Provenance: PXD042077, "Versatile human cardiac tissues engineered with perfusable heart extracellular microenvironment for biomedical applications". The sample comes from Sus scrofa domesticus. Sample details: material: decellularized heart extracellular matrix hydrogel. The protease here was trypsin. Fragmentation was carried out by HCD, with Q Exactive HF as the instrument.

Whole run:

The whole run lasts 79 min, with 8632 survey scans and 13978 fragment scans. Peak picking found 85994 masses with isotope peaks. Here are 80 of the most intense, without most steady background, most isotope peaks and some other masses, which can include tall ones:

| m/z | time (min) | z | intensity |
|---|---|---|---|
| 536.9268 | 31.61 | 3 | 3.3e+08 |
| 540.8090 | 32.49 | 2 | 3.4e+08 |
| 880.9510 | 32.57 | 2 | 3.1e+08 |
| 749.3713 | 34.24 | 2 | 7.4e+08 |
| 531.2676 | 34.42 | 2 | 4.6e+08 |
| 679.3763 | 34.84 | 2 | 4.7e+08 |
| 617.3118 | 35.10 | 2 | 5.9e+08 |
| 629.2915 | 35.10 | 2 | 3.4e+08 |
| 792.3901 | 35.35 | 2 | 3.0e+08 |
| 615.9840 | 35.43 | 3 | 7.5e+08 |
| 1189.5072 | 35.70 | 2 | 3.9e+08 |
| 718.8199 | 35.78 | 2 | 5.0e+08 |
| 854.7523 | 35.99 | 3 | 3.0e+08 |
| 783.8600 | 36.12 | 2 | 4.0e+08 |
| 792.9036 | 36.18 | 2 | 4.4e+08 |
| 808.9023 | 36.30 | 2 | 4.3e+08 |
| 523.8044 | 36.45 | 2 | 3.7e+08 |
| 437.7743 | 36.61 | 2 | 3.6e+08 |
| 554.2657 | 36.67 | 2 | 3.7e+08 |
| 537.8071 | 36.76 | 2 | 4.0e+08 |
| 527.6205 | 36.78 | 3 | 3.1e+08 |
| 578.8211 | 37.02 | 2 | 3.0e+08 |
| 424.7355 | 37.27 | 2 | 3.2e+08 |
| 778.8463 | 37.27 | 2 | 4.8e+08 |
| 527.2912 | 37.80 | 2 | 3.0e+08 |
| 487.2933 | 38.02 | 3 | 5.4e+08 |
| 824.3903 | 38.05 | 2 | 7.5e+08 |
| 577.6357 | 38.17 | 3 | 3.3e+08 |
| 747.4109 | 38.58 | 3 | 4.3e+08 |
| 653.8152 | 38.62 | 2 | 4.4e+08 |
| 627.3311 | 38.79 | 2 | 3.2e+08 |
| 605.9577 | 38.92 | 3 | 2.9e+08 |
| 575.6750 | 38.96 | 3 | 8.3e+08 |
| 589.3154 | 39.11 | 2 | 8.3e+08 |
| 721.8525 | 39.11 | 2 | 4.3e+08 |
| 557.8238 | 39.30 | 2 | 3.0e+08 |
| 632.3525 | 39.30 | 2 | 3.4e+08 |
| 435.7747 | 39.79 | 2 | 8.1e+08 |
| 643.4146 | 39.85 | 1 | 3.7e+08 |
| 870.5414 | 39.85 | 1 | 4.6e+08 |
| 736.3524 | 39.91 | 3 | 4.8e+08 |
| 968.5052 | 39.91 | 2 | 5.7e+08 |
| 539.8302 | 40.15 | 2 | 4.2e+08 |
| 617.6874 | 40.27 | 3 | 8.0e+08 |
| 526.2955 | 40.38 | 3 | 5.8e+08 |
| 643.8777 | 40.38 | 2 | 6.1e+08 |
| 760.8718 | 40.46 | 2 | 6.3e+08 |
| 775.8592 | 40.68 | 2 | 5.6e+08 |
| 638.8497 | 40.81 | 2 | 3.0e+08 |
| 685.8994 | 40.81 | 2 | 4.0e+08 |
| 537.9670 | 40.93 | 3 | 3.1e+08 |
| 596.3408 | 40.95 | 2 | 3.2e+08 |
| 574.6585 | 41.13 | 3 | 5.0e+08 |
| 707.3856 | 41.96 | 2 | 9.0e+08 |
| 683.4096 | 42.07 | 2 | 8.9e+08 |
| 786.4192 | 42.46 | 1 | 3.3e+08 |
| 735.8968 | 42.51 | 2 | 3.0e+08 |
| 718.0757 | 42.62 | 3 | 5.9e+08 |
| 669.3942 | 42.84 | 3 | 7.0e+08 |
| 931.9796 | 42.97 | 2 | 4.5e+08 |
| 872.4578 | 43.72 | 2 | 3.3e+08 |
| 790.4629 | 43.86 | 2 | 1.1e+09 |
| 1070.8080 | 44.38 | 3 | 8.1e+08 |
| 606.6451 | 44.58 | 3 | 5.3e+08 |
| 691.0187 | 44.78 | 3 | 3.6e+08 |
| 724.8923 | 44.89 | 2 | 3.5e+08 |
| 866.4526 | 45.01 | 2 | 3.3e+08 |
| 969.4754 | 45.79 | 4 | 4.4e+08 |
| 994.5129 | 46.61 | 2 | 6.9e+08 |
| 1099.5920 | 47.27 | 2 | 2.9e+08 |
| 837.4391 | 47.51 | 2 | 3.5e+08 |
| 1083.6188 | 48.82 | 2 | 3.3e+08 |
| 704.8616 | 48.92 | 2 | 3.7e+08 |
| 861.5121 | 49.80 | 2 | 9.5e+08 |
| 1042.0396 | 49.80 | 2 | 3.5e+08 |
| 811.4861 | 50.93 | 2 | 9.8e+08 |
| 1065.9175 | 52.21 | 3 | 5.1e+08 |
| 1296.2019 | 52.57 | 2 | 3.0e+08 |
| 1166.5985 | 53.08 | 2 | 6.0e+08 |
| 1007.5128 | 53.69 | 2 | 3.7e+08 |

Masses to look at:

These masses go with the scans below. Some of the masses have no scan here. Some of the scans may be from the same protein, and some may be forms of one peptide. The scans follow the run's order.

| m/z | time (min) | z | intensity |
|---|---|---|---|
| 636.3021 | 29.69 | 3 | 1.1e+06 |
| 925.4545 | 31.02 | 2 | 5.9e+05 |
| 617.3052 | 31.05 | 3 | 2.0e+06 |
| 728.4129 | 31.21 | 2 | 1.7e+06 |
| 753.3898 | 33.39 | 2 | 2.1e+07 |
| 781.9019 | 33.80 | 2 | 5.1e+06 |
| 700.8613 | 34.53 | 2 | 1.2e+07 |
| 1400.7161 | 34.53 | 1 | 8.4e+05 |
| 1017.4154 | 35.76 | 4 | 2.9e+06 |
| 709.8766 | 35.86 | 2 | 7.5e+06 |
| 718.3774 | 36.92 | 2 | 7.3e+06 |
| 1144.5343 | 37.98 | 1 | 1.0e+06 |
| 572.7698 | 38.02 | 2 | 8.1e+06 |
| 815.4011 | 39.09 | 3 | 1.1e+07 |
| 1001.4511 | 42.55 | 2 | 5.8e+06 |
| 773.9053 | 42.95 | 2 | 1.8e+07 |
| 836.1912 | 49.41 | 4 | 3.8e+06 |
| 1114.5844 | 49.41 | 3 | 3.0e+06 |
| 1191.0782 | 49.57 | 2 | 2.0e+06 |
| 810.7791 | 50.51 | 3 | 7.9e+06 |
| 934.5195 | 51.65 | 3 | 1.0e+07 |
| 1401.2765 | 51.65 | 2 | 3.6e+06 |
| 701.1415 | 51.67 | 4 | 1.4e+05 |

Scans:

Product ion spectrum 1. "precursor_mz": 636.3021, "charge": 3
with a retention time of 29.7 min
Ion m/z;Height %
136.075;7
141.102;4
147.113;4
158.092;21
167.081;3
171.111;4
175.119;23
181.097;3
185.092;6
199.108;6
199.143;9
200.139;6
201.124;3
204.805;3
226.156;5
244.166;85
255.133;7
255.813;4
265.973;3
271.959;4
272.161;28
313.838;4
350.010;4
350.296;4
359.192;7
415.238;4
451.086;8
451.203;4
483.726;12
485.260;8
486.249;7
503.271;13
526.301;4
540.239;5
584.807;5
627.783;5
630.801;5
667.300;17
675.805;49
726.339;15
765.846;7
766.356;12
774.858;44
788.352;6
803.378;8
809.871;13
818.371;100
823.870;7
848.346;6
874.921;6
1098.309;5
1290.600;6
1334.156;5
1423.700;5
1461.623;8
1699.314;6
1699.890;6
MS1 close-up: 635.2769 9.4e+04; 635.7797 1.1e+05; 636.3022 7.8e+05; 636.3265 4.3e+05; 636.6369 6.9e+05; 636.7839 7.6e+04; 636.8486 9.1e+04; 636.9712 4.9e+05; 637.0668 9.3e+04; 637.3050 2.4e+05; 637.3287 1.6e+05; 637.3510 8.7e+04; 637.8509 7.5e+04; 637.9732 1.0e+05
Candidates, best first:
1. [+57.0215]-TLSPTPSAEGYQDGRDR, moderate, 75%
2. something else, very low, 25%
Peak assignments: 175.12 (y1), 503.27 (y4), 483.73 (y8++), 675.81 (y12++), 726.34 (y13++), 774.86 (y14++), 818.37 (y15++), 874.92 (y16++), 272.16 (b2), 359.19 (b3), 158.09 (y1-NH3), 485.26 (y4-H2O), 486.25 (y4-NH3), 667.30 (y12-NH3++), 765.85 (y14-H2O++), 766.36 (y14-NH3++), 809.87 (y15-NH3++), 244.17 (a2), 167.08 (internal-SP-H2O), 171.11 (internal-PT-CO), 181.10 (internal-PT-H2O), 185.09 (internal-SP), 199.11 (internal-PT), 201.12 (internal-LS), 136.08 (imm Y)

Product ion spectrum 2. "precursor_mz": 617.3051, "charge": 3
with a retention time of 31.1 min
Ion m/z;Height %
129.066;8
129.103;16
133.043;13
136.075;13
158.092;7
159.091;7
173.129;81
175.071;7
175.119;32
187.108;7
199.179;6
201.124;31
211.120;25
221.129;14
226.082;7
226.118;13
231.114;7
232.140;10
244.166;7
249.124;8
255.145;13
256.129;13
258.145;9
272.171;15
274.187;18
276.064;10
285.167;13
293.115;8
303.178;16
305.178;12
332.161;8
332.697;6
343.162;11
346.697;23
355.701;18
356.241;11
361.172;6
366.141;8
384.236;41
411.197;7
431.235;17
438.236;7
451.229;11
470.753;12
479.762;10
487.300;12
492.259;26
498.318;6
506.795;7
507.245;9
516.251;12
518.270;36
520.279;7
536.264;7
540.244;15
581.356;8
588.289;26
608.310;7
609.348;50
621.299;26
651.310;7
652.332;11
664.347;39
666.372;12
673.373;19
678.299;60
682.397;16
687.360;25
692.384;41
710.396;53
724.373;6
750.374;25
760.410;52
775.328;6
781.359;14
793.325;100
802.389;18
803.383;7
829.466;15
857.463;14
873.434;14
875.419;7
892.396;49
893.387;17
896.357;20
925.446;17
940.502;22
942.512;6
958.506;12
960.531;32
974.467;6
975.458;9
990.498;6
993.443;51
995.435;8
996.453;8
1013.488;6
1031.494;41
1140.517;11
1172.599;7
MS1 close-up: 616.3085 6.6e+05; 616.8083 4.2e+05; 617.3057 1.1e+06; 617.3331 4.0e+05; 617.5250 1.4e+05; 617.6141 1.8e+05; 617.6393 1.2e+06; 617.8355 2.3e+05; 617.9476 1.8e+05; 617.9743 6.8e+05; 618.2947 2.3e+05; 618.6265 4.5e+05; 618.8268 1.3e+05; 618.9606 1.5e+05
Candidates, best first:
1. [+57.0215]-ARVPQTFTVDC[+57.0215]SQAGR, high, 85%
2. something else, very low, 15%
Peak assignments: 175.12 (y1), 232.14 (y2), 303.18 (y3), 431.24 (y4), 518.27 (y5), 678.30 (y6), 793.33 (y7), 892.40 (y8), 993.44 (y9), 1140.52 (y10), 129.07 (b1), 285.17 (b2), 384.24 (b3), 609.35 (b5), 305.18 (b5++), 710.40 (b6), 355.70 (b6++), 857.46 (b7), 958.51 (b8), 479.76 (b8++), 1172.60 (b10), 158.09 (y1-NH3), 692.38 (b6-H2O), 346.70 (b6-H2O++), 940.50 (b8-H2O), 470.75 (b8-H2O++), 356.24 (a3), 581.36 (a5), 682.40 (a6), 829.47 (a7), 173.13 (internal-TV-CO), 201.12 (internal-TV), 221.13 (internal-TF-CO), 226.12 (internal-PQ), 231.11 (internal-TF-H2O), 249.12 (internal-TF), 276.06 (internal-DC[+57.0215]), 133.04 (imm C(cam))

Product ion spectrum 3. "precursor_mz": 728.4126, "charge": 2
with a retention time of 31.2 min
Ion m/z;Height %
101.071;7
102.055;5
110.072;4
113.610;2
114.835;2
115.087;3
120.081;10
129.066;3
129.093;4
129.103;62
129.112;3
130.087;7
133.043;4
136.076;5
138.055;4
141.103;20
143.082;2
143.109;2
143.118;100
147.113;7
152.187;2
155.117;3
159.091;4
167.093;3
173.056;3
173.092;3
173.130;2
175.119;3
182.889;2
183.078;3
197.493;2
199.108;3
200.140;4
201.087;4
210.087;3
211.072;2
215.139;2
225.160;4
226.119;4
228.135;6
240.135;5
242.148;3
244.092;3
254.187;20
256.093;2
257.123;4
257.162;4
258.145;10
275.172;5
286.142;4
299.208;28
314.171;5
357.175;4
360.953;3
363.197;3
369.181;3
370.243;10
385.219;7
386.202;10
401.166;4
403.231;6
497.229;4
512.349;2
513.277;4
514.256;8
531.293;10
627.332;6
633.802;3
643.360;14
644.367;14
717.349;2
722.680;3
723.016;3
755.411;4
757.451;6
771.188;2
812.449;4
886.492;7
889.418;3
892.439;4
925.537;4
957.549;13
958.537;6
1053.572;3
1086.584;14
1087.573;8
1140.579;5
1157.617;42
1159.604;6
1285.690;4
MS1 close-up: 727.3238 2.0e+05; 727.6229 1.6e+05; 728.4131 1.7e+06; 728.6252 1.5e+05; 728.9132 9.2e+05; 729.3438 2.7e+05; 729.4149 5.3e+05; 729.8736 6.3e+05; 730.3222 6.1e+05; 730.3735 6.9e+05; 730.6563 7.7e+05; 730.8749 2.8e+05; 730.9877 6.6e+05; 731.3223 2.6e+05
Candidates, best first:
1. KQLEAQLEQIQK, low, 60%
2. KQLEAQLEIQQK, very low, 25%
The order of two neighbouring residues is in doubt.
Peak assignments (top candidate): 147.11 (y1), 275.17 (y2), 886.49 (y7), 957.55 (y8), 1086.58 (y9), 257.16 (b2), 370.24 (b3), 129.10 (y1-H2O), 130.09 (y1-NH3), 258.15 (y2-NH3), 240.14 (b2-NH3), 101.07 (imm Q), 102.06 (imm E)

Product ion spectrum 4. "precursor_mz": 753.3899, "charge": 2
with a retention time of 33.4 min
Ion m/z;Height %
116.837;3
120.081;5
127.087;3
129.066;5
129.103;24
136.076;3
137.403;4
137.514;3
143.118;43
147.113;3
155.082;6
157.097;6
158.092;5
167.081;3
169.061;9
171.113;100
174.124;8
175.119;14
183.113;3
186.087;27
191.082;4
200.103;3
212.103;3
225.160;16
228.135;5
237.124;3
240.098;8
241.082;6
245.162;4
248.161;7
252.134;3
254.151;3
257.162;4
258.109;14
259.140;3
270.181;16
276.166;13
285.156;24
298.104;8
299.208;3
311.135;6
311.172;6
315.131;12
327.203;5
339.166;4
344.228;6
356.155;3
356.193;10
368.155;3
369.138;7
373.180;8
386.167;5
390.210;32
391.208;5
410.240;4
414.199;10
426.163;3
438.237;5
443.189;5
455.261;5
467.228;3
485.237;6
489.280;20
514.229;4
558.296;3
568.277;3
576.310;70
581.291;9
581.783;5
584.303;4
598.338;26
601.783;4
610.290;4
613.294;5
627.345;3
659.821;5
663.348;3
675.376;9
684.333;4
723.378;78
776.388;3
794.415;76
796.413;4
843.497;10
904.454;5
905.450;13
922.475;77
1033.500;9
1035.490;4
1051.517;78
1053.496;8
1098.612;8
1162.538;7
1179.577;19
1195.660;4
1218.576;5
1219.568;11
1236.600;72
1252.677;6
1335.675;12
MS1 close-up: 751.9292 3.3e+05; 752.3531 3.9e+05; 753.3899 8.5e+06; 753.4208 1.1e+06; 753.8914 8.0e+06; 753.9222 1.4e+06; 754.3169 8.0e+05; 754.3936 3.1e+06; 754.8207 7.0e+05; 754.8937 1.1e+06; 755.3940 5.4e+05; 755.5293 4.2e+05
Candidates, best first:
1. VAVGQEQAFSVNTR, very high, 99%
Peak assignments: 175.12 (y1), 276.17 (y2), 390.21 (y3), 489.28 (y4), 576.31 (y5), 723.38 (y6), 794.42 (y7), 922.48 (y8), 1051.52 (y9), 1179.58 (y10), 1236.60 (y11), 1335.68 (y12), 171.11 (b2), 270.18 (b3), 327.20 (b4), 455.26 (b5), 584.30 (b6), 158.09 (y1-NH3), 259.14 (y2-NH3), 373.18 (y3-NH3), 558.30 (y5-H2O), 905.45 (y8-NH3), 1033.50 (y9-H2O), 581.29 (y10-H2O++), 581.78 (y10-NH3++), 1218.58 (y11-H2O), 1219.57 (y11-NH3), 610.29 (y11-NH3++), 659.82 (y12-NH3++), 438.24 (b5-NH3), 143.12 (a2), 299.21 (a4), 129.10 (internal-VG-CO), 157.10 (internal-VG), 186.09 (internal-GQ), 200.10 (internal-QA), 228.14 (internal-AVG), 240.10 (internal-QE-H2O), 258.11 (internal-QE), 285.16 (internal-VGQ), 315.13 (internal-GQE), 356.19 (internal-AVGQ), 368.16 (internal-QEQ-H2O), 386.17 (internal-QEQ), 414.20 (internal-VGQE), 443.19 (internal-GQEQ), 120.08 (imm F)

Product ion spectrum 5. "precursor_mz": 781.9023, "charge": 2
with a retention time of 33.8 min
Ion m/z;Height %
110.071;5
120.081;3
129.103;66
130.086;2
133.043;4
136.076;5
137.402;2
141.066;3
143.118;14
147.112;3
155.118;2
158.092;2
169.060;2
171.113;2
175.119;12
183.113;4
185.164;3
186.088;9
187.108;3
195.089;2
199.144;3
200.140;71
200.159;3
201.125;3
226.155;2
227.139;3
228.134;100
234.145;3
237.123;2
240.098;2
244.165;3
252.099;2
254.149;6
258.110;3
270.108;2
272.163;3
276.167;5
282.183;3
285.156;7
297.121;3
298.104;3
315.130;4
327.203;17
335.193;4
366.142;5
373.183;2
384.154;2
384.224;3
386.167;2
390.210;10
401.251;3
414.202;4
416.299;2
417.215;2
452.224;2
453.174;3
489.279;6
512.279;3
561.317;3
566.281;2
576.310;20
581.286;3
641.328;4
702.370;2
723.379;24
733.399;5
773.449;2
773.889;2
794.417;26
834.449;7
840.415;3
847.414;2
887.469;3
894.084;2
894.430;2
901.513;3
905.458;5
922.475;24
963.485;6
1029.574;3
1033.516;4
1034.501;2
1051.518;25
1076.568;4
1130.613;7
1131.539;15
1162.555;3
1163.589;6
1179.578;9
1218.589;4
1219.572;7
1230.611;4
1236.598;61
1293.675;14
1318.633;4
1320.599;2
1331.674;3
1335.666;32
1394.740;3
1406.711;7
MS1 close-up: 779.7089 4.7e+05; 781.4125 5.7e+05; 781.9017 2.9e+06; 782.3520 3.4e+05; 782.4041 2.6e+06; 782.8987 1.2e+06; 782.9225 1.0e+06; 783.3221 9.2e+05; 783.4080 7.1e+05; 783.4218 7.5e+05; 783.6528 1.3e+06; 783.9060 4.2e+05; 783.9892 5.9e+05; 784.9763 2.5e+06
Against scan 4, the neutral mass is about 57.02 Da heavier. Shared peaks include that scan's y5, y6, y7, y8, y9, y10, y11 and y12. Moved by the same mass: scan 4's b2 to 228.13, b3 to 327.20, b4 to 384.22, b5 to 512.28, b6 to 641.33.
Candidates, best first:
1. [+57.0215]-VAVGQEQAFSVNTR, high, 85%
2. something else, very low, 15%
Peak assignments: 175.12 (y1), 276.17 (y2), 390.21 (y3), 489.28 (y4), 576.31 (y5), 723.38 (y6), 794.42 (y7), 922.48 (y8), 1051.52 (y9), 1179.58 (y10), 1236.60 (y11), 1335.67 (y12), 1406.71 (y13), 228.13 (b2), 327.20 (b3), 384.22 (b4), 512.28 (b5), 641.33 (b6), 840.42 (b8), 158.09 (y1-NH3), 373.18 (y3-NH3), 1033.52 (y9-H2O), 1162.56 (y10-NH3), 581.29 (y10-H2O++), 1218.59 (y11-H2O), 1219.57 (y11-NH3), 1318.63 (y12-NH3), 129.10 (a1), 200.14 (a2), 143.12 (internal-AV-CO), 171.11 (internal-AV), 186.09 (internal-GQ), 187.11 (internal-SV), 240.10 (internal-QE-H2O), 258.11 (internal-QE), 285.16 (internal-VGQ), 297.12 (internal-GQE-H2O), 315.13 (internal-GQE), 386.17 (internal-QEQ), 414.20 (internal-VGQE), 120.08 (imm F)

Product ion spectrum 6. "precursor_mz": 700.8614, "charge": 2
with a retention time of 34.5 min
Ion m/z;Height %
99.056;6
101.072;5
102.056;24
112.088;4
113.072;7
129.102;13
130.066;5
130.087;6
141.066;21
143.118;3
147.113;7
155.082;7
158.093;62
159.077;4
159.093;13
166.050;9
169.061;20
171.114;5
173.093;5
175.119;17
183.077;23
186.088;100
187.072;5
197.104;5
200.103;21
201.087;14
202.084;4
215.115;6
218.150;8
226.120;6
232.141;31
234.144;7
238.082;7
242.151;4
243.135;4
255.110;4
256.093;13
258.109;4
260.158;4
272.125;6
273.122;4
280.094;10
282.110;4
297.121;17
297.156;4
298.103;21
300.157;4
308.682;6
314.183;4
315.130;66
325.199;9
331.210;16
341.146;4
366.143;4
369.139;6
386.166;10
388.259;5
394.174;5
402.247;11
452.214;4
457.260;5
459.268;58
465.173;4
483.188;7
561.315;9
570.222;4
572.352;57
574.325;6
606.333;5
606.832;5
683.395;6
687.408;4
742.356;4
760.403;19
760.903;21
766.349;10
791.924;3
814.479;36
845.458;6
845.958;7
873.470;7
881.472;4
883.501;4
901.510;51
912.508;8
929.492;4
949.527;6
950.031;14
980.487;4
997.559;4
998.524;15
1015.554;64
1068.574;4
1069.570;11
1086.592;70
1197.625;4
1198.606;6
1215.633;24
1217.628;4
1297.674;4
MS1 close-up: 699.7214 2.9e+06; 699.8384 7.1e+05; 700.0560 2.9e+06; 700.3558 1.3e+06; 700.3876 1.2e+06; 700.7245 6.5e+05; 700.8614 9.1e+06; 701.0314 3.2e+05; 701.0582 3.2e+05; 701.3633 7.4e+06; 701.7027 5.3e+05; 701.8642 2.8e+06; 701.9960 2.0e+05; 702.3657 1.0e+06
Candidates, best first:
1. NAEANSLELGAVGR, very high, 99%
Peak assignments: 175.12 (y1), 232.14 (y2), 331.21 (y3), 402.25 (y4), 459.27 (y5), 572.35 (y6), 814.48 (y8), 901.51 (y9), 1015.55 (y10), 1086.59 (y11), 1215.63 (y12), 186.09 (b2), 315.13 (b3), 386.17 (b4), 215.12 (y2-NH3), 314.18 (y3-NH3), 883.50 (y9-H2O), 998.52 (y10-NH3), 1068.57 (y11-H2O), 1069.57 (y11-NH3), 1197.63 (y12-H2O), 1198.61 (y12-NH3), 169.06 (b2-NH3), 297.12 (b3-H2O), 298.10 (b3-NH3), 369.14 (b4-NH3), 483.19 (b5-NH3), 158.09 (a2), 143.12 (internal-LG-CO), 171.11 (internal-LG), 173.09 (internal-AE-CO), 183.08 (internal-AE-H2O), 201.09 (internal-AE), 202.08 (internal-NS), 242.15 (internal-LGA), 243.14 (internal-LE), 255.11 (internal-ANS-H2O), 272.13 (internal-AEA), 273.12 (internal-ANS), 300.16 (internal-ELG), 102.06 (imm E), 112.09 (imm R-NH3)
Another precursor seems to contribute: AQPARPPPPAQLGEIGEAVAK, charge 3, m/z 699.72; its peaks: 147.11 (y1), 200.10 (b2), 218.15 (y2), 297.16 (b3), 388.26 (y4), 687.41 (y7), 873.47 (y9), 912.51 (b9)

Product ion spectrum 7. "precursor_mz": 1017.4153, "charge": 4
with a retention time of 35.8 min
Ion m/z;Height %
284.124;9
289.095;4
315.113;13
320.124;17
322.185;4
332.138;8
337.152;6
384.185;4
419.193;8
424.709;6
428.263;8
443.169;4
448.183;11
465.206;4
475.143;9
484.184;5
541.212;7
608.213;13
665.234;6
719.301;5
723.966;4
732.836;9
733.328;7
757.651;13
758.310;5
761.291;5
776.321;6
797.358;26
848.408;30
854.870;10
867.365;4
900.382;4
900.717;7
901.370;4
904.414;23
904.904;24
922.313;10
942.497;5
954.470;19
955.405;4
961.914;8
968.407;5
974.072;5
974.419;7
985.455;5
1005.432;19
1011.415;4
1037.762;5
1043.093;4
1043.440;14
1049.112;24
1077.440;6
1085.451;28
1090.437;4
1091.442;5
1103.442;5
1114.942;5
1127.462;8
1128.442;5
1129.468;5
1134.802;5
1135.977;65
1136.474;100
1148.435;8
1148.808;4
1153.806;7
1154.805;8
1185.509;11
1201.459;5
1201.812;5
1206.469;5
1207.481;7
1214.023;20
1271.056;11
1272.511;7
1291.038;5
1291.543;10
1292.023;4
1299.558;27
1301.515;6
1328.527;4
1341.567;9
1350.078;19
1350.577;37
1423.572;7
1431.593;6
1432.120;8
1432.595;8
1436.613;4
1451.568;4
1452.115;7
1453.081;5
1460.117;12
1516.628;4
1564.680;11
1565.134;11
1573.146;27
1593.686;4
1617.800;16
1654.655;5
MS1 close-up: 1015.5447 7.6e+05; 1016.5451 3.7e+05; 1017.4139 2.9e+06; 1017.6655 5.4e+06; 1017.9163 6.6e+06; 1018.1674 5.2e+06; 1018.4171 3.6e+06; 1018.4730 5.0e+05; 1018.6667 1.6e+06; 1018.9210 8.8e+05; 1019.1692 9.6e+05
Candidates, best first:
1. DGFQC[+57.0215]GPC[+57.0215]PEGYTGNGVTC[+57.0215]SDVDEC[+57.0215]RYHPC[+57.0215]YPGVR, very high, 99%
Peak assignments: 428.26 (y4), 848.41 (y7), 424.71 (y7++), 985.46 (y8), 732.84 (y11++), 1593.69 (y12), 797.36 (y12++), 854.87 (y13++), 904.41 (y14++), 961.91 (y15++), 1005.43 (y16++), 1085.45 (y17++), 723.97 (y17+++), 1135.98 (y18++), 757.65 (y18+++), 1185.51 (y19++), 1214.02 (y20++), 1271.06 (y21++), 1299.56 (y22++), 1350.08 (y23++), 900.38 (y23+++), 1431.59 (y24++), 1460.12 (y25++), 1573.15 (y27++), 1049.11 (y27+++), 1134.80 (y29+++), 1153.81 (y30+++), 320.12 (b3), 448.18 (b4), 608.21 (b5), 665.23 (b6), 922.31 (b8), 1148.44 (b10), 1127.46 (y18-NH3++), 1291.04 (y22-NH3++), 1341.57 (y23-NH3++), 1564.68 (y27-NH3++), 1451.57 (b26-NH3++), 284.12 (internal-PEG), 289.10 (internal-QC[+57.0215]), 315.11 (internal-C[+57.0215]GP), 443.17 (internal-QC[+57.0215]GP), 475.14 (internal-C[+57.0215]GPC[+57.0215]), 484.18 (internal-PC[+57.0215]PE), 541.21 (internal-PC[+57.0215]PEG), 900.72 (y23+++ iso1), 1136.47 (y18++ iso1), 1291.54 (y22-NH3++ iso1), 1350.58 (y23++ iso1)

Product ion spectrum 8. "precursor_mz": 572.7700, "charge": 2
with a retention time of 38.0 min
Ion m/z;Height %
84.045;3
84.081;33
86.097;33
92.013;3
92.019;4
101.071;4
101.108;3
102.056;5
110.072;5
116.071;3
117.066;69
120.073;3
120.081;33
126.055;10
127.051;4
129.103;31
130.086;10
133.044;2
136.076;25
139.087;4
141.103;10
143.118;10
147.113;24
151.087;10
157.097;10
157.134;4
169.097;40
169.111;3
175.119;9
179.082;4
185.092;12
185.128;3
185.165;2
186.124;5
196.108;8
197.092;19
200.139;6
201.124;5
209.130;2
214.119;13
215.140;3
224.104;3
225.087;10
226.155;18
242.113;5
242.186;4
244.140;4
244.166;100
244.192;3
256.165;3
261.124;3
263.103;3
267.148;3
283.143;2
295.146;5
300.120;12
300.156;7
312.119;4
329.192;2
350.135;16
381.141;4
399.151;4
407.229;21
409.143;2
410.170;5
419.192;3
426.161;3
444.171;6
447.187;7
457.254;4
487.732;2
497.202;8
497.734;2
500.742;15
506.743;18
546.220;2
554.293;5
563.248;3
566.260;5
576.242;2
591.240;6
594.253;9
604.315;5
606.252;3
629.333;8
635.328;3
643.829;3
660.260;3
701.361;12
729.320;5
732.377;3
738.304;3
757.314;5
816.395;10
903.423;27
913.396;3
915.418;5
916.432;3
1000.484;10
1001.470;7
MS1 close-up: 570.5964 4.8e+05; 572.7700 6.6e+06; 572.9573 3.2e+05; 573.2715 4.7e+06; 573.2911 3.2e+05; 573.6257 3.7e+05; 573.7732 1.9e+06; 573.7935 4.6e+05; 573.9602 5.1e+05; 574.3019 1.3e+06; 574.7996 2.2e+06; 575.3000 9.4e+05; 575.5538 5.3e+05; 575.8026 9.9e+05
Candidates, best first:
1. [+57.0215]-SPSDFFYPK, high, 90%
Peak assignments: 147.11 (y1), 244.17 (y2), 407.23 (y3), 554.29 (y4), 701.36 (y5), 816.40 (y6), 903.42 (y7), 1000.48 (y8), 500.74 (y8++), 242.11 (b2), 444.17 (b4), 591.24 (b5), 738.30 (b6), 129.10 (y1-H2O), 130.09 (y1-NH3), 226.16 (y2-H2O), 224.10 (b2-H2O), 426.16 (b4-H2O), 117.07 (a1), 214.12 (a2), 563.25 (a5), 157.10 (internal-PS-CO), 185.09 (internal-PS), 261.12 (internal-YP), 263.10 (internal-DF), 267.15 (internal-FF-CO), 295.15 (internal-FF), 300.12 (internal-PSD), 350.14 (internal-SDF), 410.17 (internal-DFF), 447.19 (internal-PSDF), 497.20 (internal-SDFF), 594.25 (internal-PSDFF), 757.31 (internal-PSDFFY), 84.08 (imm K-NH3), 101.11 (imm K), 120.08 (imm F), 136.08 (imm Y)

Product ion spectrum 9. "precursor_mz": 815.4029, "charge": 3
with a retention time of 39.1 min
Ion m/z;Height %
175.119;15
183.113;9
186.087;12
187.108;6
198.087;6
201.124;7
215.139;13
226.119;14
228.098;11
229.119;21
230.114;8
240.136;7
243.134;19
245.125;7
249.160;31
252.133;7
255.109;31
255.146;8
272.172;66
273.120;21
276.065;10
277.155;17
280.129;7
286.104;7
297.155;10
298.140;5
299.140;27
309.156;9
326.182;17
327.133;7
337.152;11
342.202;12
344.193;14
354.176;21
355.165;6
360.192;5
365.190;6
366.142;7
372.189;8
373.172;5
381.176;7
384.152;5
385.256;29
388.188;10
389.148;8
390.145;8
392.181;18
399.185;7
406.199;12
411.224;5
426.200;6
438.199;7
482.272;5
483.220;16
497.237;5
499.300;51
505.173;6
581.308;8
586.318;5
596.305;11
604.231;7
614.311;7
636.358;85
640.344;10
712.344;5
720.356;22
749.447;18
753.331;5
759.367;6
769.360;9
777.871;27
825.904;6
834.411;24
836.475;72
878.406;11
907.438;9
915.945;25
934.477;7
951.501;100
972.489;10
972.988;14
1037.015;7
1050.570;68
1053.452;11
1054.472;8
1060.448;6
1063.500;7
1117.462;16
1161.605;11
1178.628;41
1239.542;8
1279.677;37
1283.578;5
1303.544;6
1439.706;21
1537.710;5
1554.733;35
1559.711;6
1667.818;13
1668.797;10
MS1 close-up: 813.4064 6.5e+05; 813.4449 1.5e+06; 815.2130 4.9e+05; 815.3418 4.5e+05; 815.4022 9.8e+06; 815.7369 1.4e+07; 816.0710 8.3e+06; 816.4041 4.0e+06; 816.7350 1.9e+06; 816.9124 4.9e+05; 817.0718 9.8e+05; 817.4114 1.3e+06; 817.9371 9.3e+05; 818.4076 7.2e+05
Candidates, best first:
1. GAGSVELYLDC[+57.0215]TQVDSIHNLPR, very high, 99%
Peak assignments: 175.12 (y1), 272.17 (y2), 385.26 (y3), 499.30 (y4), 636.36 (y5), 749.45 (y6), 836.48 (y7), 951.50 (y8), 1050.57 (y9), 1178.63 (y10), 1279.68 (y11), 640.34 (y11++), 1439.71 (y12), 720.36 (y12++), 1554.73 (y13), 777.87 (y13++), 1667.82 (y14), 834.41 (y14++), 915.95 (y15++), 972.49 (y16++), 1037.02 (y17++), 186.09 (b3), 273.12 (b4), 372.19 (b5), 614.31 (b7), 255.15 (y2-NH3), 482.27 (y4-NH3), 934.48 (y8-NH3), 1161.61 (y10-NH3), 581.31 (y10-NH3++), 1537.71 (y13-NH3), 769.36 (y13-NH3++), 825.90 (y14-NH3++), 907.44 (y15-NH3++), 255.11 (b4-H2O), 354.18 (b5-H2O), 483.22 (b6-H2O), 596.31 (b7-H2O), 759.37 (b8-H2O), 245.13 (a4), 344.19 (a5), 586.32 (a7), 183.11 (internal-SI-H2O), 187.11 (internal-SV), 201.12 (internal-SI), 215.14 (internal-EL-CO), 229.12 (internal-VE), 230.11 (internal-TQ), 243.13 (internal-EL), 249.16 (internal-LY-CO), 276.07 (internal-DC[+57.0215]), 277.16 (internal-LY), 342.20 (internal-VEL), 373.17 (internal-GSVE), 388.19 (internal-ELY-H2O), 389.15 (internal-LDC[+57.0215]), 390.15 (internal-C[+57.0215]TQ), 392.18 (internal-YLD), 406.20 (internal-ELY), 505.17 (internal-DC[+57.0215]TQ), 972.99 (y16++ iso1)

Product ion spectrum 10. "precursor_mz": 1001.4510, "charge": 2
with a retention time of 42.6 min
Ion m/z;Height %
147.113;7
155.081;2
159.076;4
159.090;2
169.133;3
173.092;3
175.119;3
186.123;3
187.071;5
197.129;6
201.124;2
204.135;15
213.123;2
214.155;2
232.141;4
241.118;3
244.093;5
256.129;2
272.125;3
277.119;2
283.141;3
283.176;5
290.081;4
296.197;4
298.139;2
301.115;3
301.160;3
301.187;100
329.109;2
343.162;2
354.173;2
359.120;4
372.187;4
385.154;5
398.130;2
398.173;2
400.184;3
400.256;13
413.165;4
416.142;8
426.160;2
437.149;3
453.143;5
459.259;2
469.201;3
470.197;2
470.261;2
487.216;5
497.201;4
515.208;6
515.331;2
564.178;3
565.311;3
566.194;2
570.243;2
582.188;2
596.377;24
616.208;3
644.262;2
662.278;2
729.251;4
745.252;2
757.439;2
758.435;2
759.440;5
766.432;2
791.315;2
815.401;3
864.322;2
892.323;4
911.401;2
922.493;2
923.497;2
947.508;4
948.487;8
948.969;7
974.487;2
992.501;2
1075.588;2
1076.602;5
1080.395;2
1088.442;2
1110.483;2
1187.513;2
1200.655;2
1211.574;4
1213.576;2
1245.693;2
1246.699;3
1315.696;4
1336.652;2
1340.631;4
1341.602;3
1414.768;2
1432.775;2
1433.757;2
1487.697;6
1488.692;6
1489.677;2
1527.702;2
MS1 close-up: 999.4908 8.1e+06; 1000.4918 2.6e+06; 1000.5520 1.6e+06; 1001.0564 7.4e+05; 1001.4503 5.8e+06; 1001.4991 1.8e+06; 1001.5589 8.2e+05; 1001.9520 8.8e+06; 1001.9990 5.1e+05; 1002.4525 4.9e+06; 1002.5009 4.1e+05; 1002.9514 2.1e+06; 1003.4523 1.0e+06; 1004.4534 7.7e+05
Candidates, best first:
1. DAGDGVFEC[+57.0215]EYYPVVPGK, very high, 99%
Peak assignments: 147.11 (y1), 204.14 (y2), 301.19 (y3), 400.26 (y4), 596.38 (y6), 759.44 (y7), 1211.57 (y10), 1340.63 (y11), 1487.70 (y12), 187.07 (b2), 244.09 (b3), 359.12 (b4), 416.14 (b5), 515.21 (b6), 662.28 (b7), 791.32 (b8), 1080.40 (b10), 186.12 (y2-H2O), 283.18 (y3-H2O), 398.13 (b5-H2O), 497.20 (b6-H2O), 644.26 (b7-H2O), 159.08 (a2), 487.22 (a6), 155.08 (internal-PG), 169.13 (internal-PV-CO), 197.13 (internal-PV), 272.13 (internal-DGV), 277.12 (internal-FE), 290.08 (internal-EC[+57.0215]), 296.20 (internal-PVV), 301.12 (internal-AGDG), 437.15 (internal-FEC[+57.0215]), 453.14 (internal-C[+57.0215]EY), 459.26 (internal-YPVV), 566.19 (internal-FEC[+57.0215]E), 582.19 (internal-EC[+57.0215]EY), 616.21 (internal-C[+57.0215]EYY), 1488.69 (y12 iso1)

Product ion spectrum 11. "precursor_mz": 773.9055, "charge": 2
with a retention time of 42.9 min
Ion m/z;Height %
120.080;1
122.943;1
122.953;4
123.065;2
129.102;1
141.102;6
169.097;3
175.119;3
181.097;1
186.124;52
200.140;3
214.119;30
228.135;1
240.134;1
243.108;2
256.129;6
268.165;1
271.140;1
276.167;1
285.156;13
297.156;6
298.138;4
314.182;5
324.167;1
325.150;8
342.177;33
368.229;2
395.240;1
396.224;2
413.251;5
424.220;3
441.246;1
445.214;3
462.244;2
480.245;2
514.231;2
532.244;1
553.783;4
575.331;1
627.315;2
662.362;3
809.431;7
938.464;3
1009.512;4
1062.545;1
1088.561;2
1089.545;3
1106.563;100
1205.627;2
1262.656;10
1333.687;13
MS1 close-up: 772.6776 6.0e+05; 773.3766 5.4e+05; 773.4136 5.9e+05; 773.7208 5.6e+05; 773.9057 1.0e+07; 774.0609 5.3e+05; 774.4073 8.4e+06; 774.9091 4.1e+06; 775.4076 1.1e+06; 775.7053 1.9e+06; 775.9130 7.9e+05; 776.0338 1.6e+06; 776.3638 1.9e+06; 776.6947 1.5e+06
Candidates, best first:
1. [+57.0215]-GVAGVPAEFSIWTR, low, 60%
2. something else, low, 40%
Peak assignments: 175.12 (y1), 276.17 (y2), 462.24 (y3), 575.33 (y4), 662.36 (y5), 809.43 (y6), 1009.51 (y8), 1106.56 (y9), 553.78 (y9++), 1205.63 (y10), 1262.66 (y11), 1333.69 (y12), 214.12 (b2), 285.16 (b3), 342.18 (b4), 441.25 (b5), 1088.56 (y9-H2O), 1089.55 (y9-NH3), 324.17 (b4-H2O), 186.12 (a2), 314.18 (a4), 413.25 (a5), 141.10 (internal-PA-CO), 169.10 (internal-PA), 228.14 (internal-VAG), 268.17 (internal-VPA), 298.14 (internal-PAE), 532.24 (internal-PAEFS), 120.08 (imm F)

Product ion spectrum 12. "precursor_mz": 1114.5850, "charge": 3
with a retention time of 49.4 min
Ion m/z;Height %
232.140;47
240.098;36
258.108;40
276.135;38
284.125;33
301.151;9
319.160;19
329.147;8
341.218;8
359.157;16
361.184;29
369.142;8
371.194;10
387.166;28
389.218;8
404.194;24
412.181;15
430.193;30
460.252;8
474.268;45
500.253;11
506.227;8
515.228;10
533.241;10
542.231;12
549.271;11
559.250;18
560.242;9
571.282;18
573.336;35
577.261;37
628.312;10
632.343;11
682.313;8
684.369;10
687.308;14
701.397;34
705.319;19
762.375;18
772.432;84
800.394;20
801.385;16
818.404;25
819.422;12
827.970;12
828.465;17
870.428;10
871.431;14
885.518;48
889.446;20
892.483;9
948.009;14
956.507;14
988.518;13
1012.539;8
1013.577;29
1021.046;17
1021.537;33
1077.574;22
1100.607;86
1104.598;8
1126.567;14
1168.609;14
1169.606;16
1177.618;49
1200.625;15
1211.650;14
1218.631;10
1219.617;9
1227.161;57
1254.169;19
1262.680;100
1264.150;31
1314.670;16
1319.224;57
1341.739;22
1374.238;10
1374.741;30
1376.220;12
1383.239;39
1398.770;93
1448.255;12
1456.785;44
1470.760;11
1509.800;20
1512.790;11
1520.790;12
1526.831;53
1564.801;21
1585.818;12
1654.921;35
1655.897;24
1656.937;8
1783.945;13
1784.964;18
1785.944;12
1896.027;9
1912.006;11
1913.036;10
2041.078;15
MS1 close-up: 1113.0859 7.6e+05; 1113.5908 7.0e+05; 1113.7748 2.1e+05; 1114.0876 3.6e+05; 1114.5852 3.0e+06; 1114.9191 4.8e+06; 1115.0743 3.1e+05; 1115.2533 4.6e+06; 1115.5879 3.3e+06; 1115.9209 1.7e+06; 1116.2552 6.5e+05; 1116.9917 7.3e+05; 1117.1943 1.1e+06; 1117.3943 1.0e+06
Candidates, best first:
1. ATEQFQLAVEALEQEKQGLQSQIAQVLEGR, very high, 99%
Peak assignments: 232.14 (y2), 361.18 (y3), 474.27 (y4), 573.34 (y5), 701.40 (y6), 772.43 (y7), 885.52 (y8), 1013.58 (y9), 1100.61 (y10), 1341.74 (y12), 1398.77 (y13), 1526.83 (y14), 1654.92 (y15), 827.97 (y15++), 1783.95 (y16), 892.48 (y16++), 1912.01 (y17), 956.51 (y17++), 2041.08 (y18), 1021.05 (y18++), 1077.57 (y19++), 1177.62 (y21++), 1227.16 (y22++), 1262.68 (y23++), 1319.22 (y24++), 1383.24 (y25++), 1456.79 (y26++), 1520.79 (y27++), 430.19 (b4), 577.26 (b5), 705.32 (b6), 818.40 (b7), 889.45 (b8), 988.52 (b9), 684.37 (y6-NH3), 1211.65 (y11-NH3), 1509.80 (y14-NH3), 948.01 (y17-NH3++), 1012.54 (y18-NH3++), 1104.60 (y20-NH3++), 1168.61 (y21-H2O++), 1218.63 (y22-NH3++), 1254.17 (y23-NH3++), 1374.24 (y25-H2O++), 1374.74 (y25-NH3++), 1448.26 (y26-NH3++), 284.13 (b3-H2O), 412.18 (b4-H2O), 559.25 (b5-H2O), 560.24 (b5-NH3), 687.31 (b6-H2O), 800.39 (b7-H2O), 801.39 (b7-NH3), 871.43 (b8-H2O), 1376.22 (b25-H2O++), 549.27 (a5), 240.10 (internal-EQ-H2O), 258.11 (internal-EQ), 276.14 (internal-QF), 341.22 (internal-QVL), 359.16 (internal-TEQ), 371.19 (internal-LEQ), 389.22 (internal-FQL), 404.19 (internal-QFQ), 506.23 (internal-TEQF), 828.47 (y15++ iso1)

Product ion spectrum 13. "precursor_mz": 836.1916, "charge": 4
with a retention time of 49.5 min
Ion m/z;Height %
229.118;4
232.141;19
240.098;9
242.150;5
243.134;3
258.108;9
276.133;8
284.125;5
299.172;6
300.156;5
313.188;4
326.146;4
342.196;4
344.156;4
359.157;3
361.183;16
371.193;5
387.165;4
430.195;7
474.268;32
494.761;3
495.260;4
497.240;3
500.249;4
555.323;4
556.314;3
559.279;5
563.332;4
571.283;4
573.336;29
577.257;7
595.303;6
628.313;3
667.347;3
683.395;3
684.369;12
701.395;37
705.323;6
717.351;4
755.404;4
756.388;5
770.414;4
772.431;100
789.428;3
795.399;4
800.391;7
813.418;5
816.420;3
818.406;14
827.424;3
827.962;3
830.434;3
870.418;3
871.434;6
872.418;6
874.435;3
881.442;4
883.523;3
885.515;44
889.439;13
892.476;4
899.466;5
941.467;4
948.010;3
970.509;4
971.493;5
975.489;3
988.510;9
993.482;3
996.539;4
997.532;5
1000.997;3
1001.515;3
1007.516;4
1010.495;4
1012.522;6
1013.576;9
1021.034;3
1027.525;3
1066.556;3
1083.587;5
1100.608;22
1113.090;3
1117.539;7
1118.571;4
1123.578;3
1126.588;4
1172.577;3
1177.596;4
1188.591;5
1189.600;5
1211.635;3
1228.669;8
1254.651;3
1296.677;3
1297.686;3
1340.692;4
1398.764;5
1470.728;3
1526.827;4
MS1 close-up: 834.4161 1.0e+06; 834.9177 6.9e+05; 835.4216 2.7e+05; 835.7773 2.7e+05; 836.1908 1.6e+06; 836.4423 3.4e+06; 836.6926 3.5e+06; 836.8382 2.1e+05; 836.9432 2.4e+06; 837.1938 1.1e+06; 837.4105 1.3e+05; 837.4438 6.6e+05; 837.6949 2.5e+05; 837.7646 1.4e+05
Same neutral mass as scan 12, at another charge and at about the same time. Recurring here: that scan's y8, y9, y10, y13, y14, y15++, y16++ and y18++.
Candidates, best first:
1. ATEQFQLAVEALEQEKQGLQSQIAQVLEGR, very high, 99%
Peak assignments: 232.14 (y2), 361.18 (y3), 474.27 (y4), 573.34 (y5), 701.40 (y6), 772.43 (y7), 885.52 (y8), 1013.58 (y9), 1100.61 (y10), 1228.67 (y11), 1398.76 (y13), 1526.83 (y14), 827.96 (y15++), 892.48 (y16++), 1021.03 (y18++), 1113.09 (y20++), 430.20 (b4), 577.26 (b5), 705.32 (b6), 818.41 (b7), 889.44 (b8), 988.51 (b9), 1117.54 (b10), 1188.59 (b11), 1001.00 (b18++), 344.16 (y3-NH3), 555.32 (y5-H2O), 556.31 (y5-NH3), 683.40 (y6-H2O), 684.37 (y6-NH3), 342.20 (y6-H2O++), 755.40 (y7-NH3), 996.54 (y9-NH3), 1083.59 (y10-NH3), 1211.64 (y11-NH3), 948.01 (y17-NH3++), 1012.52 (y18-NH3++), 284.13 (b3-H2O), 800.39 (b7-H2O), 871.43 (b8-H2O), 872.42 (b8-NH3), 970.51 (b9-H2O), 971.49 (b9-NH3), 899.47 (b16-H2O++), 229.12 (internal-VE), 240.10 (internal-EQ-H2O), 242.15 (internal-QL), 243.13 (internal-LE), 258.11 (internal-EQ), 276.13 (internal-QF), 299.17 (internal-QGL), 300.16 (internal-AVE), 313.19 (internal-QLA), 359.16 (internal-TEQ), 371.19 (internal-LEQ), 1189.60 (b11 iso1)

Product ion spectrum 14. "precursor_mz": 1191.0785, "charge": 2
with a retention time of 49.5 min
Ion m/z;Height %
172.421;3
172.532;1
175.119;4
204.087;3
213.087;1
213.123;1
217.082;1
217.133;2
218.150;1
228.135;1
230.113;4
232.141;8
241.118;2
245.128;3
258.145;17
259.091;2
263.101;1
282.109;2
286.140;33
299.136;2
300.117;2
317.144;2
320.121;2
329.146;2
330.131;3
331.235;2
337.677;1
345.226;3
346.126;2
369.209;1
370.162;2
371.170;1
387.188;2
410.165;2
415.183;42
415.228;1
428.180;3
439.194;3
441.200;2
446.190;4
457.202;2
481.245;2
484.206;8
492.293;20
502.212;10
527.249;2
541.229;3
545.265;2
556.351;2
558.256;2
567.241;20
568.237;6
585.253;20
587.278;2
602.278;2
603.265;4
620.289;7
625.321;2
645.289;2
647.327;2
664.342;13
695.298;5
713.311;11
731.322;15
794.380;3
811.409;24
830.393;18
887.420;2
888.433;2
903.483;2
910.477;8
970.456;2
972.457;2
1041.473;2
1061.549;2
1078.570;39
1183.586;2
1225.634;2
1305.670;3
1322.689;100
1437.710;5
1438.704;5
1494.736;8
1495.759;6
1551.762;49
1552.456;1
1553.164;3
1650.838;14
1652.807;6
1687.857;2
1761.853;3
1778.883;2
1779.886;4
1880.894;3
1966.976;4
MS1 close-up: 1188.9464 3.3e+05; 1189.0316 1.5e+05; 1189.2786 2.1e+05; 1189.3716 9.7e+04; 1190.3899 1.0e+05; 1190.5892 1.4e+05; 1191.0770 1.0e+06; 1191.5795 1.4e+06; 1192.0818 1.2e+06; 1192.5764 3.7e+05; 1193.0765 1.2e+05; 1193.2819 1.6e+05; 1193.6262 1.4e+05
Candidates, best first:
1. [+57.0215]-VEESTQVGGDPFPAVFGDFLGR, moderate, 75%
2. something else, very low, 25%
Peak assignments: 175.12 (y1), 232.14 (y2), 345.23 (y3), 492.29 (y4), 664.34 (y6), 811.41 (y7), 910.48 (y8), 1078.57 (y10), 1225.63 (y11), 1322.69 (y12), 1437.71 (y13), 1494.74 (y14), 1551.76 (y15), 1650.84 (y16), 1778.88 (y17), 1966.98 (y19), 286.14 (b2), 415.18 (b3), 502.21 (b4), 603.27 (b5), 731.32 (b6), 830.39 (b7), 887.42 (b8), 647.33 (y6-NH3), 794.38 (y7-NH3), 1061.55 (y10-NH3), 1305.67 (y12-NH3), 1761.85 (y17-NH3), 484.21 (b4-H2O), 585.25 (b5-H2O), 713.31 (b6-H2O), 258.15 (a2), 387.19 (a3), 213.09 (internal-DP), 217.08 (internal-ES), 217.13 (internal-PF-CO), 228.14 (internal-QV), 230.11 (internal-TQ), 245.13 (internal-PF), 259.09 (internal-EE), 263.10 (internal-DF), 299.14 (internal-STQ-H2O), 317.14 (internal-STQ), 329.15 (internal-VGGD), 346.13 (internal-EES), 446.19 (internal-ESTQ), 1438.70 (y13 iso1), 1779.89 (y17 iso1)

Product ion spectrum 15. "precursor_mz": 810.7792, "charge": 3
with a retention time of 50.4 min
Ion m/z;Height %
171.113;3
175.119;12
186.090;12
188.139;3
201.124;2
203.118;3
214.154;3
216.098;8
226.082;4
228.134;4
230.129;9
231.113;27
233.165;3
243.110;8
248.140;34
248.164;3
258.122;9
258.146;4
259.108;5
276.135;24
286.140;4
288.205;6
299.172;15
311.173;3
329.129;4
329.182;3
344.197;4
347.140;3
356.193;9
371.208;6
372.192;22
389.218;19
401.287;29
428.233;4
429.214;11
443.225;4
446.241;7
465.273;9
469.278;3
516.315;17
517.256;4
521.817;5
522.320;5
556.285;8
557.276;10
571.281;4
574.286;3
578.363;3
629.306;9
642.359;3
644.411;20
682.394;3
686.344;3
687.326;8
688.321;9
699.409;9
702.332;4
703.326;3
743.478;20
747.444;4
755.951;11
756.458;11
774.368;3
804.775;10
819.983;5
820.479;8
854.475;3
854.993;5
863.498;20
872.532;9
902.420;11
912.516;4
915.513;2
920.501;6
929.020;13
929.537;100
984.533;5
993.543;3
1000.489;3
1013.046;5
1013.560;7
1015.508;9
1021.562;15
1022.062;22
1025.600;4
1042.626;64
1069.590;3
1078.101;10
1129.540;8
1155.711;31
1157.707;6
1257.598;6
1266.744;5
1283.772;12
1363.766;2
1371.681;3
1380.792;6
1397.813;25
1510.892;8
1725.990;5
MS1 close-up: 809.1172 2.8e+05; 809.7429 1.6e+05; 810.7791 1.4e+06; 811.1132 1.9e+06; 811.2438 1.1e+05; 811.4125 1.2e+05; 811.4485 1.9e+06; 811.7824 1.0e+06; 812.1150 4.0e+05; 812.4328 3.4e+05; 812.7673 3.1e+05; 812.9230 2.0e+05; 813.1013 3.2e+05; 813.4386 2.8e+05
Candidates, best first:
1. QFLGQMSQLNQLLGEVKDLLR, very high, 99%
Peak assignments: 175.12 (y1), 288.21 (y2), 401.29 (y3), 516.32 (y4), 644.41 (y5), 743.48 (y6), 929.54 (y8), 465.27 (y8++), 1042.63 (y9), 521.82 (y9++), 1155.71 (y10), 578.36 (y10++), 1283.77 (y11), 1397.81 (y12), 699.41 (y12++), 1510.89 (y13), 755.95 (y13++), 819.98 (y14++), 1725.99 (y15), 863.50 (y15++), 929.02 (y16++), 1021.56 (y18++), 1078.10 (y19++), 276.14 (b2), 389.22 (b3), 446.24 (b4), 912.52 (y8-NH3), 1025.60 (y9-NH3), 1266.74 (y11-NH3), 1380.79 (y12-NH3), 747.44 (y13-NH3++), 854.99 (y15-NH3++), 920.50 (y16-NH3++), 984.53 (y17-NH3++), 1013.05 (y18-NH3++), 1069.59 (y19-NH3++), 258.12 (b2-H2O), 259.11 (b2-NH3), 371.21 (b3-H2O), 372.19 (b3-NH3), 428.23 (b4-H2O), 429.21 (b4-NH3), 556.29 (b5-H2O), 557.28 (b5-NH3), 687.33 (b6-H2O), 774.37 (b7-H2O), 902.42 (b8-H2O), 1129.54 (b10-H2O), 1257.60 (b11-H2O), 1371.68 (b12-NH3), 248.14 (a2), 804.78 (precursor-H2O+++), 171.11 (internal-LG), 186.09 (internal-GQ), 216.10 (internal-SQ), 228.13 (internal-LN), 243.11 (internal-NQ), 286.14 (internal-GEV), 299.17 (internal-LGQ), 311.17 (internal-SQL-H2O), 329.13 (internal-QMS-H2O), 329.18 (internal-SQL), 347.14 (internal-QMS), 356.19 (internal-QLN), 443.23 (internal-SQLN), 469.28 (internal-LNQL), 522.32 (y9++ iso1), 756.46 (y13++ iso1), 820.48 (y14++ iso1), 1022.06 (y18++ iso1)

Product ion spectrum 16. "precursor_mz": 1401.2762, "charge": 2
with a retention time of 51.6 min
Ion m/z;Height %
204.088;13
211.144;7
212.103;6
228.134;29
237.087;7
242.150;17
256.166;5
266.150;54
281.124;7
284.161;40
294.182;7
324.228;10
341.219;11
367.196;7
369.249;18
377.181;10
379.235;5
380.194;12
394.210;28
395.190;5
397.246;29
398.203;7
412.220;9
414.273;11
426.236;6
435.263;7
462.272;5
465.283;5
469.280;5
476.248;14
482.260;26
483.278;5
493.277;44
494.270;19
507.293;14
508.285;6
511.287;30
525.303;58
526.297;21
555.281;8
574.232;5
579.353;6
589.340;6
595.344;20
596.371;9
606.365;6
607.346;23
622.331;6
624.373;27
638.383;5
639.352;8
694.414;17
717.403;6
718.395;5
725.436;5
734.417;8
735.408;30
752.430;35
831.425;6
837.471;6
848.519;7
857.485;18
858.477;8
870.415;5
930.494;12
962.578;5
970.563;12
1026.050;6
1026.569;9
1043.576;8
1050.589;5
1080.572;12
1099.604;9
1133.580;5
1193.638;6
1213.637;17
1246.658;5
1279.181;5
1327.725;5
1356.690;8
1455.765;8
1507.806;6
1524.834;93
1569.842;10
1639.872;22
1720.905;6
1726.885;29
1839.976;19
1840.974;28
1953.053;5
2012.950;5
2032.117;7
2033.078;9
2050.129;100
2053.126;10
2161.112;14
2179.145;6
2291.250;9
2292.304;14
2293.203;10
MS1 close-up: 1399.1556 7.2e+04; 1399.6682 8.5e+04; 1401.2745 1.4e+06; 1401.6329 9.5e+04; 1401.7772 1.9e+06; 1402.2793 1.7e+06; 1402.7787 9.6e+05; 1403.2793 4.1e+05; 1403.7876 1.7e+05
Candidates, best first:
1. LNPSVLQPILSDPTLNELYVISTFK, very high, 99%
Peak assignments: 294.18 (y2), 482.26 (y4), 595.34 (y5), 694.41 (y6), 857.49 (y7), 970.56 (y8), 1099.60 (y9), 1213.64 (y10), 1524.83 (y13), 1639.87 (y14), 1726.89 (y15), 1839.98 (y16), 1953.05 (y17), 2050.13 (y18), 2291.25 (y20), 228.13 (b2), 412.22 (b4), 511.29 (b5), 624.37 (b6), 752.43 (b7), 962.58 (b9), 1507.81 (y13-NH3), 2032.12 (y18-H2O), 2033.08 (y18-NH3), 1080.57 (y19-H2O++), 1279.18 (y23-NH3++), 394.21 (b4-H2O), 395.19 (b4-NH3), 493.28 (b5-H2O), 606.37 (b6-H2O), 607.35 (b6-NH3), 734.42 (b7-H2O), 735.41 (b7-NH3), 211.14 (internal-PI), 212.10 (internal-NP), 242.15 (internal-LQ), 266.15 (internal-PSV-H2O), 284.16 (internal-PSV), 324.23 (internal-PIL), 341.22 (internal-VLQ), 397.25 (internal-PSVL), 398.20 (internal-NPSV), 426.24 (internal-PTLN), 525.30 (internal-PSVLQ), 555.28 (internal-PTLNE), 1840.97 (y16 iso1)

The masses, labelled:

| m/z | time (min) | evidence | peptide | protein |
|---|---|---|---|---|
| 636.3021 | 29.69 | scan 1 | [+57.0215]-TLSPTPSAEGYQDGRDR (uncertain) | Actin binding LIM protein 1 (A0A8D1MYB8), if the peptide is right |
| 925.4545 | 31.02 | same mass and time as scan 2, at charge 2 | [+57.0215]-ARVPQTFTVDC[+57.0215]SQAGR | Filamin-C isoform b (A0A480U5F8) |
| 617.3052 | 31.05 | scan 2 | [+57.0215]-ARVPQTFTVDC[+57.0215]SQAGR | Filamin-C isoform b (A0A480U5F8) |
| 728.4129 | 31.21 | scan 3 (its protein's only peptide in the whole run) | KQLEAQLEQIQK (uncertain) | E3 ubiquitin-protein ligase COP1 (A0A8D1SQ15), if the peptide is right (rests on one peptide) |
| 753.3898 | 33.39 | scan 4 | VAVGQEQAFSVNTR | Filamin-C isoform b (A0A480U5F8) |
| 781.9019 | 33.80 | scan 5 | [+57.0215]-VAVGQEQAFSVNTR | Filamin-C isoform b (A0A480U5F8) |
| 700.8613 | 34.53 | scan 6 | NAEANSLELGAVGR | Microtubule-associated protein (A0A480TI18) |
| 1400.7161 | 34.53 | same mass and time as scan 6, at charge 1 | NAEANSLELGAVGR | Microtubule-associated protein (A0A480TI18) |
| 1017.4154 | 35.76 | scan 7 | DGFQC[+57.0215]GPC[+57.0215]PEGYTGNGVTC[+57.0215]SDVDEC[+57.0215]RYHPC[+57.0215]YPGVR | THBS4 |
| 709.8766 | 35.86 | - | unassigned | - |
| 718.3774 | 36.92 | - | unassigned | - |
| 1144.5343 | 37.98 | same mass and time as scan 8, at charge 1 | [+57.0215]-SPSDFFYPK | Actin binding LIM protein 1 (A0A8D1MYB8) |
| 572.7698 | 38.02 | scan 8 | [+57.0215]-SPSDFFYPK | Actin binding LIM protein 1 (A0A8D1MYB8) |
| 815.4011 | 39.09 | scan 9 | GAGSVELYLDC[+57.0215]TQVDSIHNLPR | THBS4 |
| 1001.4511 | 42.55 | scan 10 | DAGDGVFEC[+57.0215]EYYPVVPGK | Filamin-C isoform b (A0A480U5F8) |
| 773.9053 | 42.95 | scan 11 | [+57.0215]-GVAGVPAEFSIWTR (uncertain) | Filamin-C isoform b (A0A480U5F8), if the peptide is right |
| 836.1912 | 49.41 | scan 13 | ATEQFQLAVEALEQEKQGLQSQIAQVLEGR | NES |
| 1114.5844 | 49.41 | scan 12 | ATEQFQLAVEALEQEKQGLQSQIAQVLEGR | NES |
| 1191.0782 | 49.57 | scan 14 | [+57.0215]-VEESTQVGGDPFPAVFGDFLGR (uncertain) | Filamin-C isoform b (A0A480U5F8), if the peptide is right |
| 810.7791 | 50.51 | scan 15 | QFLGQMSQLNQLLGEVKDLLR | THBS4 |
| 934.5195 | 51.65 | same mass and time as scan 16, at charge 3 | LNPSVLQPILSDPTLNELYVISTFK | THBS4 |
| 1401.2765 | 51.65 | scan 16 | LNPSVLQPILSDPTLNELYVISTFK | THBS4 |
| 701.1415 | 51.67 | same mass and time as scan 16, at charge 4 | LNPSVLQPILSDPTLNELYVISTFK | THBS4 |

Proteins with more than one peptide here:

- Scans 2, 4, 5 and 10: 3 peptides of Filamin-C isoform b (A0A480U5F8). These scans cover residues 528-545, 979-992 and 1460-1475 of its 2693 residues. Scans 11 and 14 may belong here too.
- Scans 7, 9, 15 and 16: 4 peptides of Thrombospondin-4 (THBS4, A0A8D1EN72). These scans cover residues 63-87, 159-180, 244-264 and 328-362 of its 976 residues.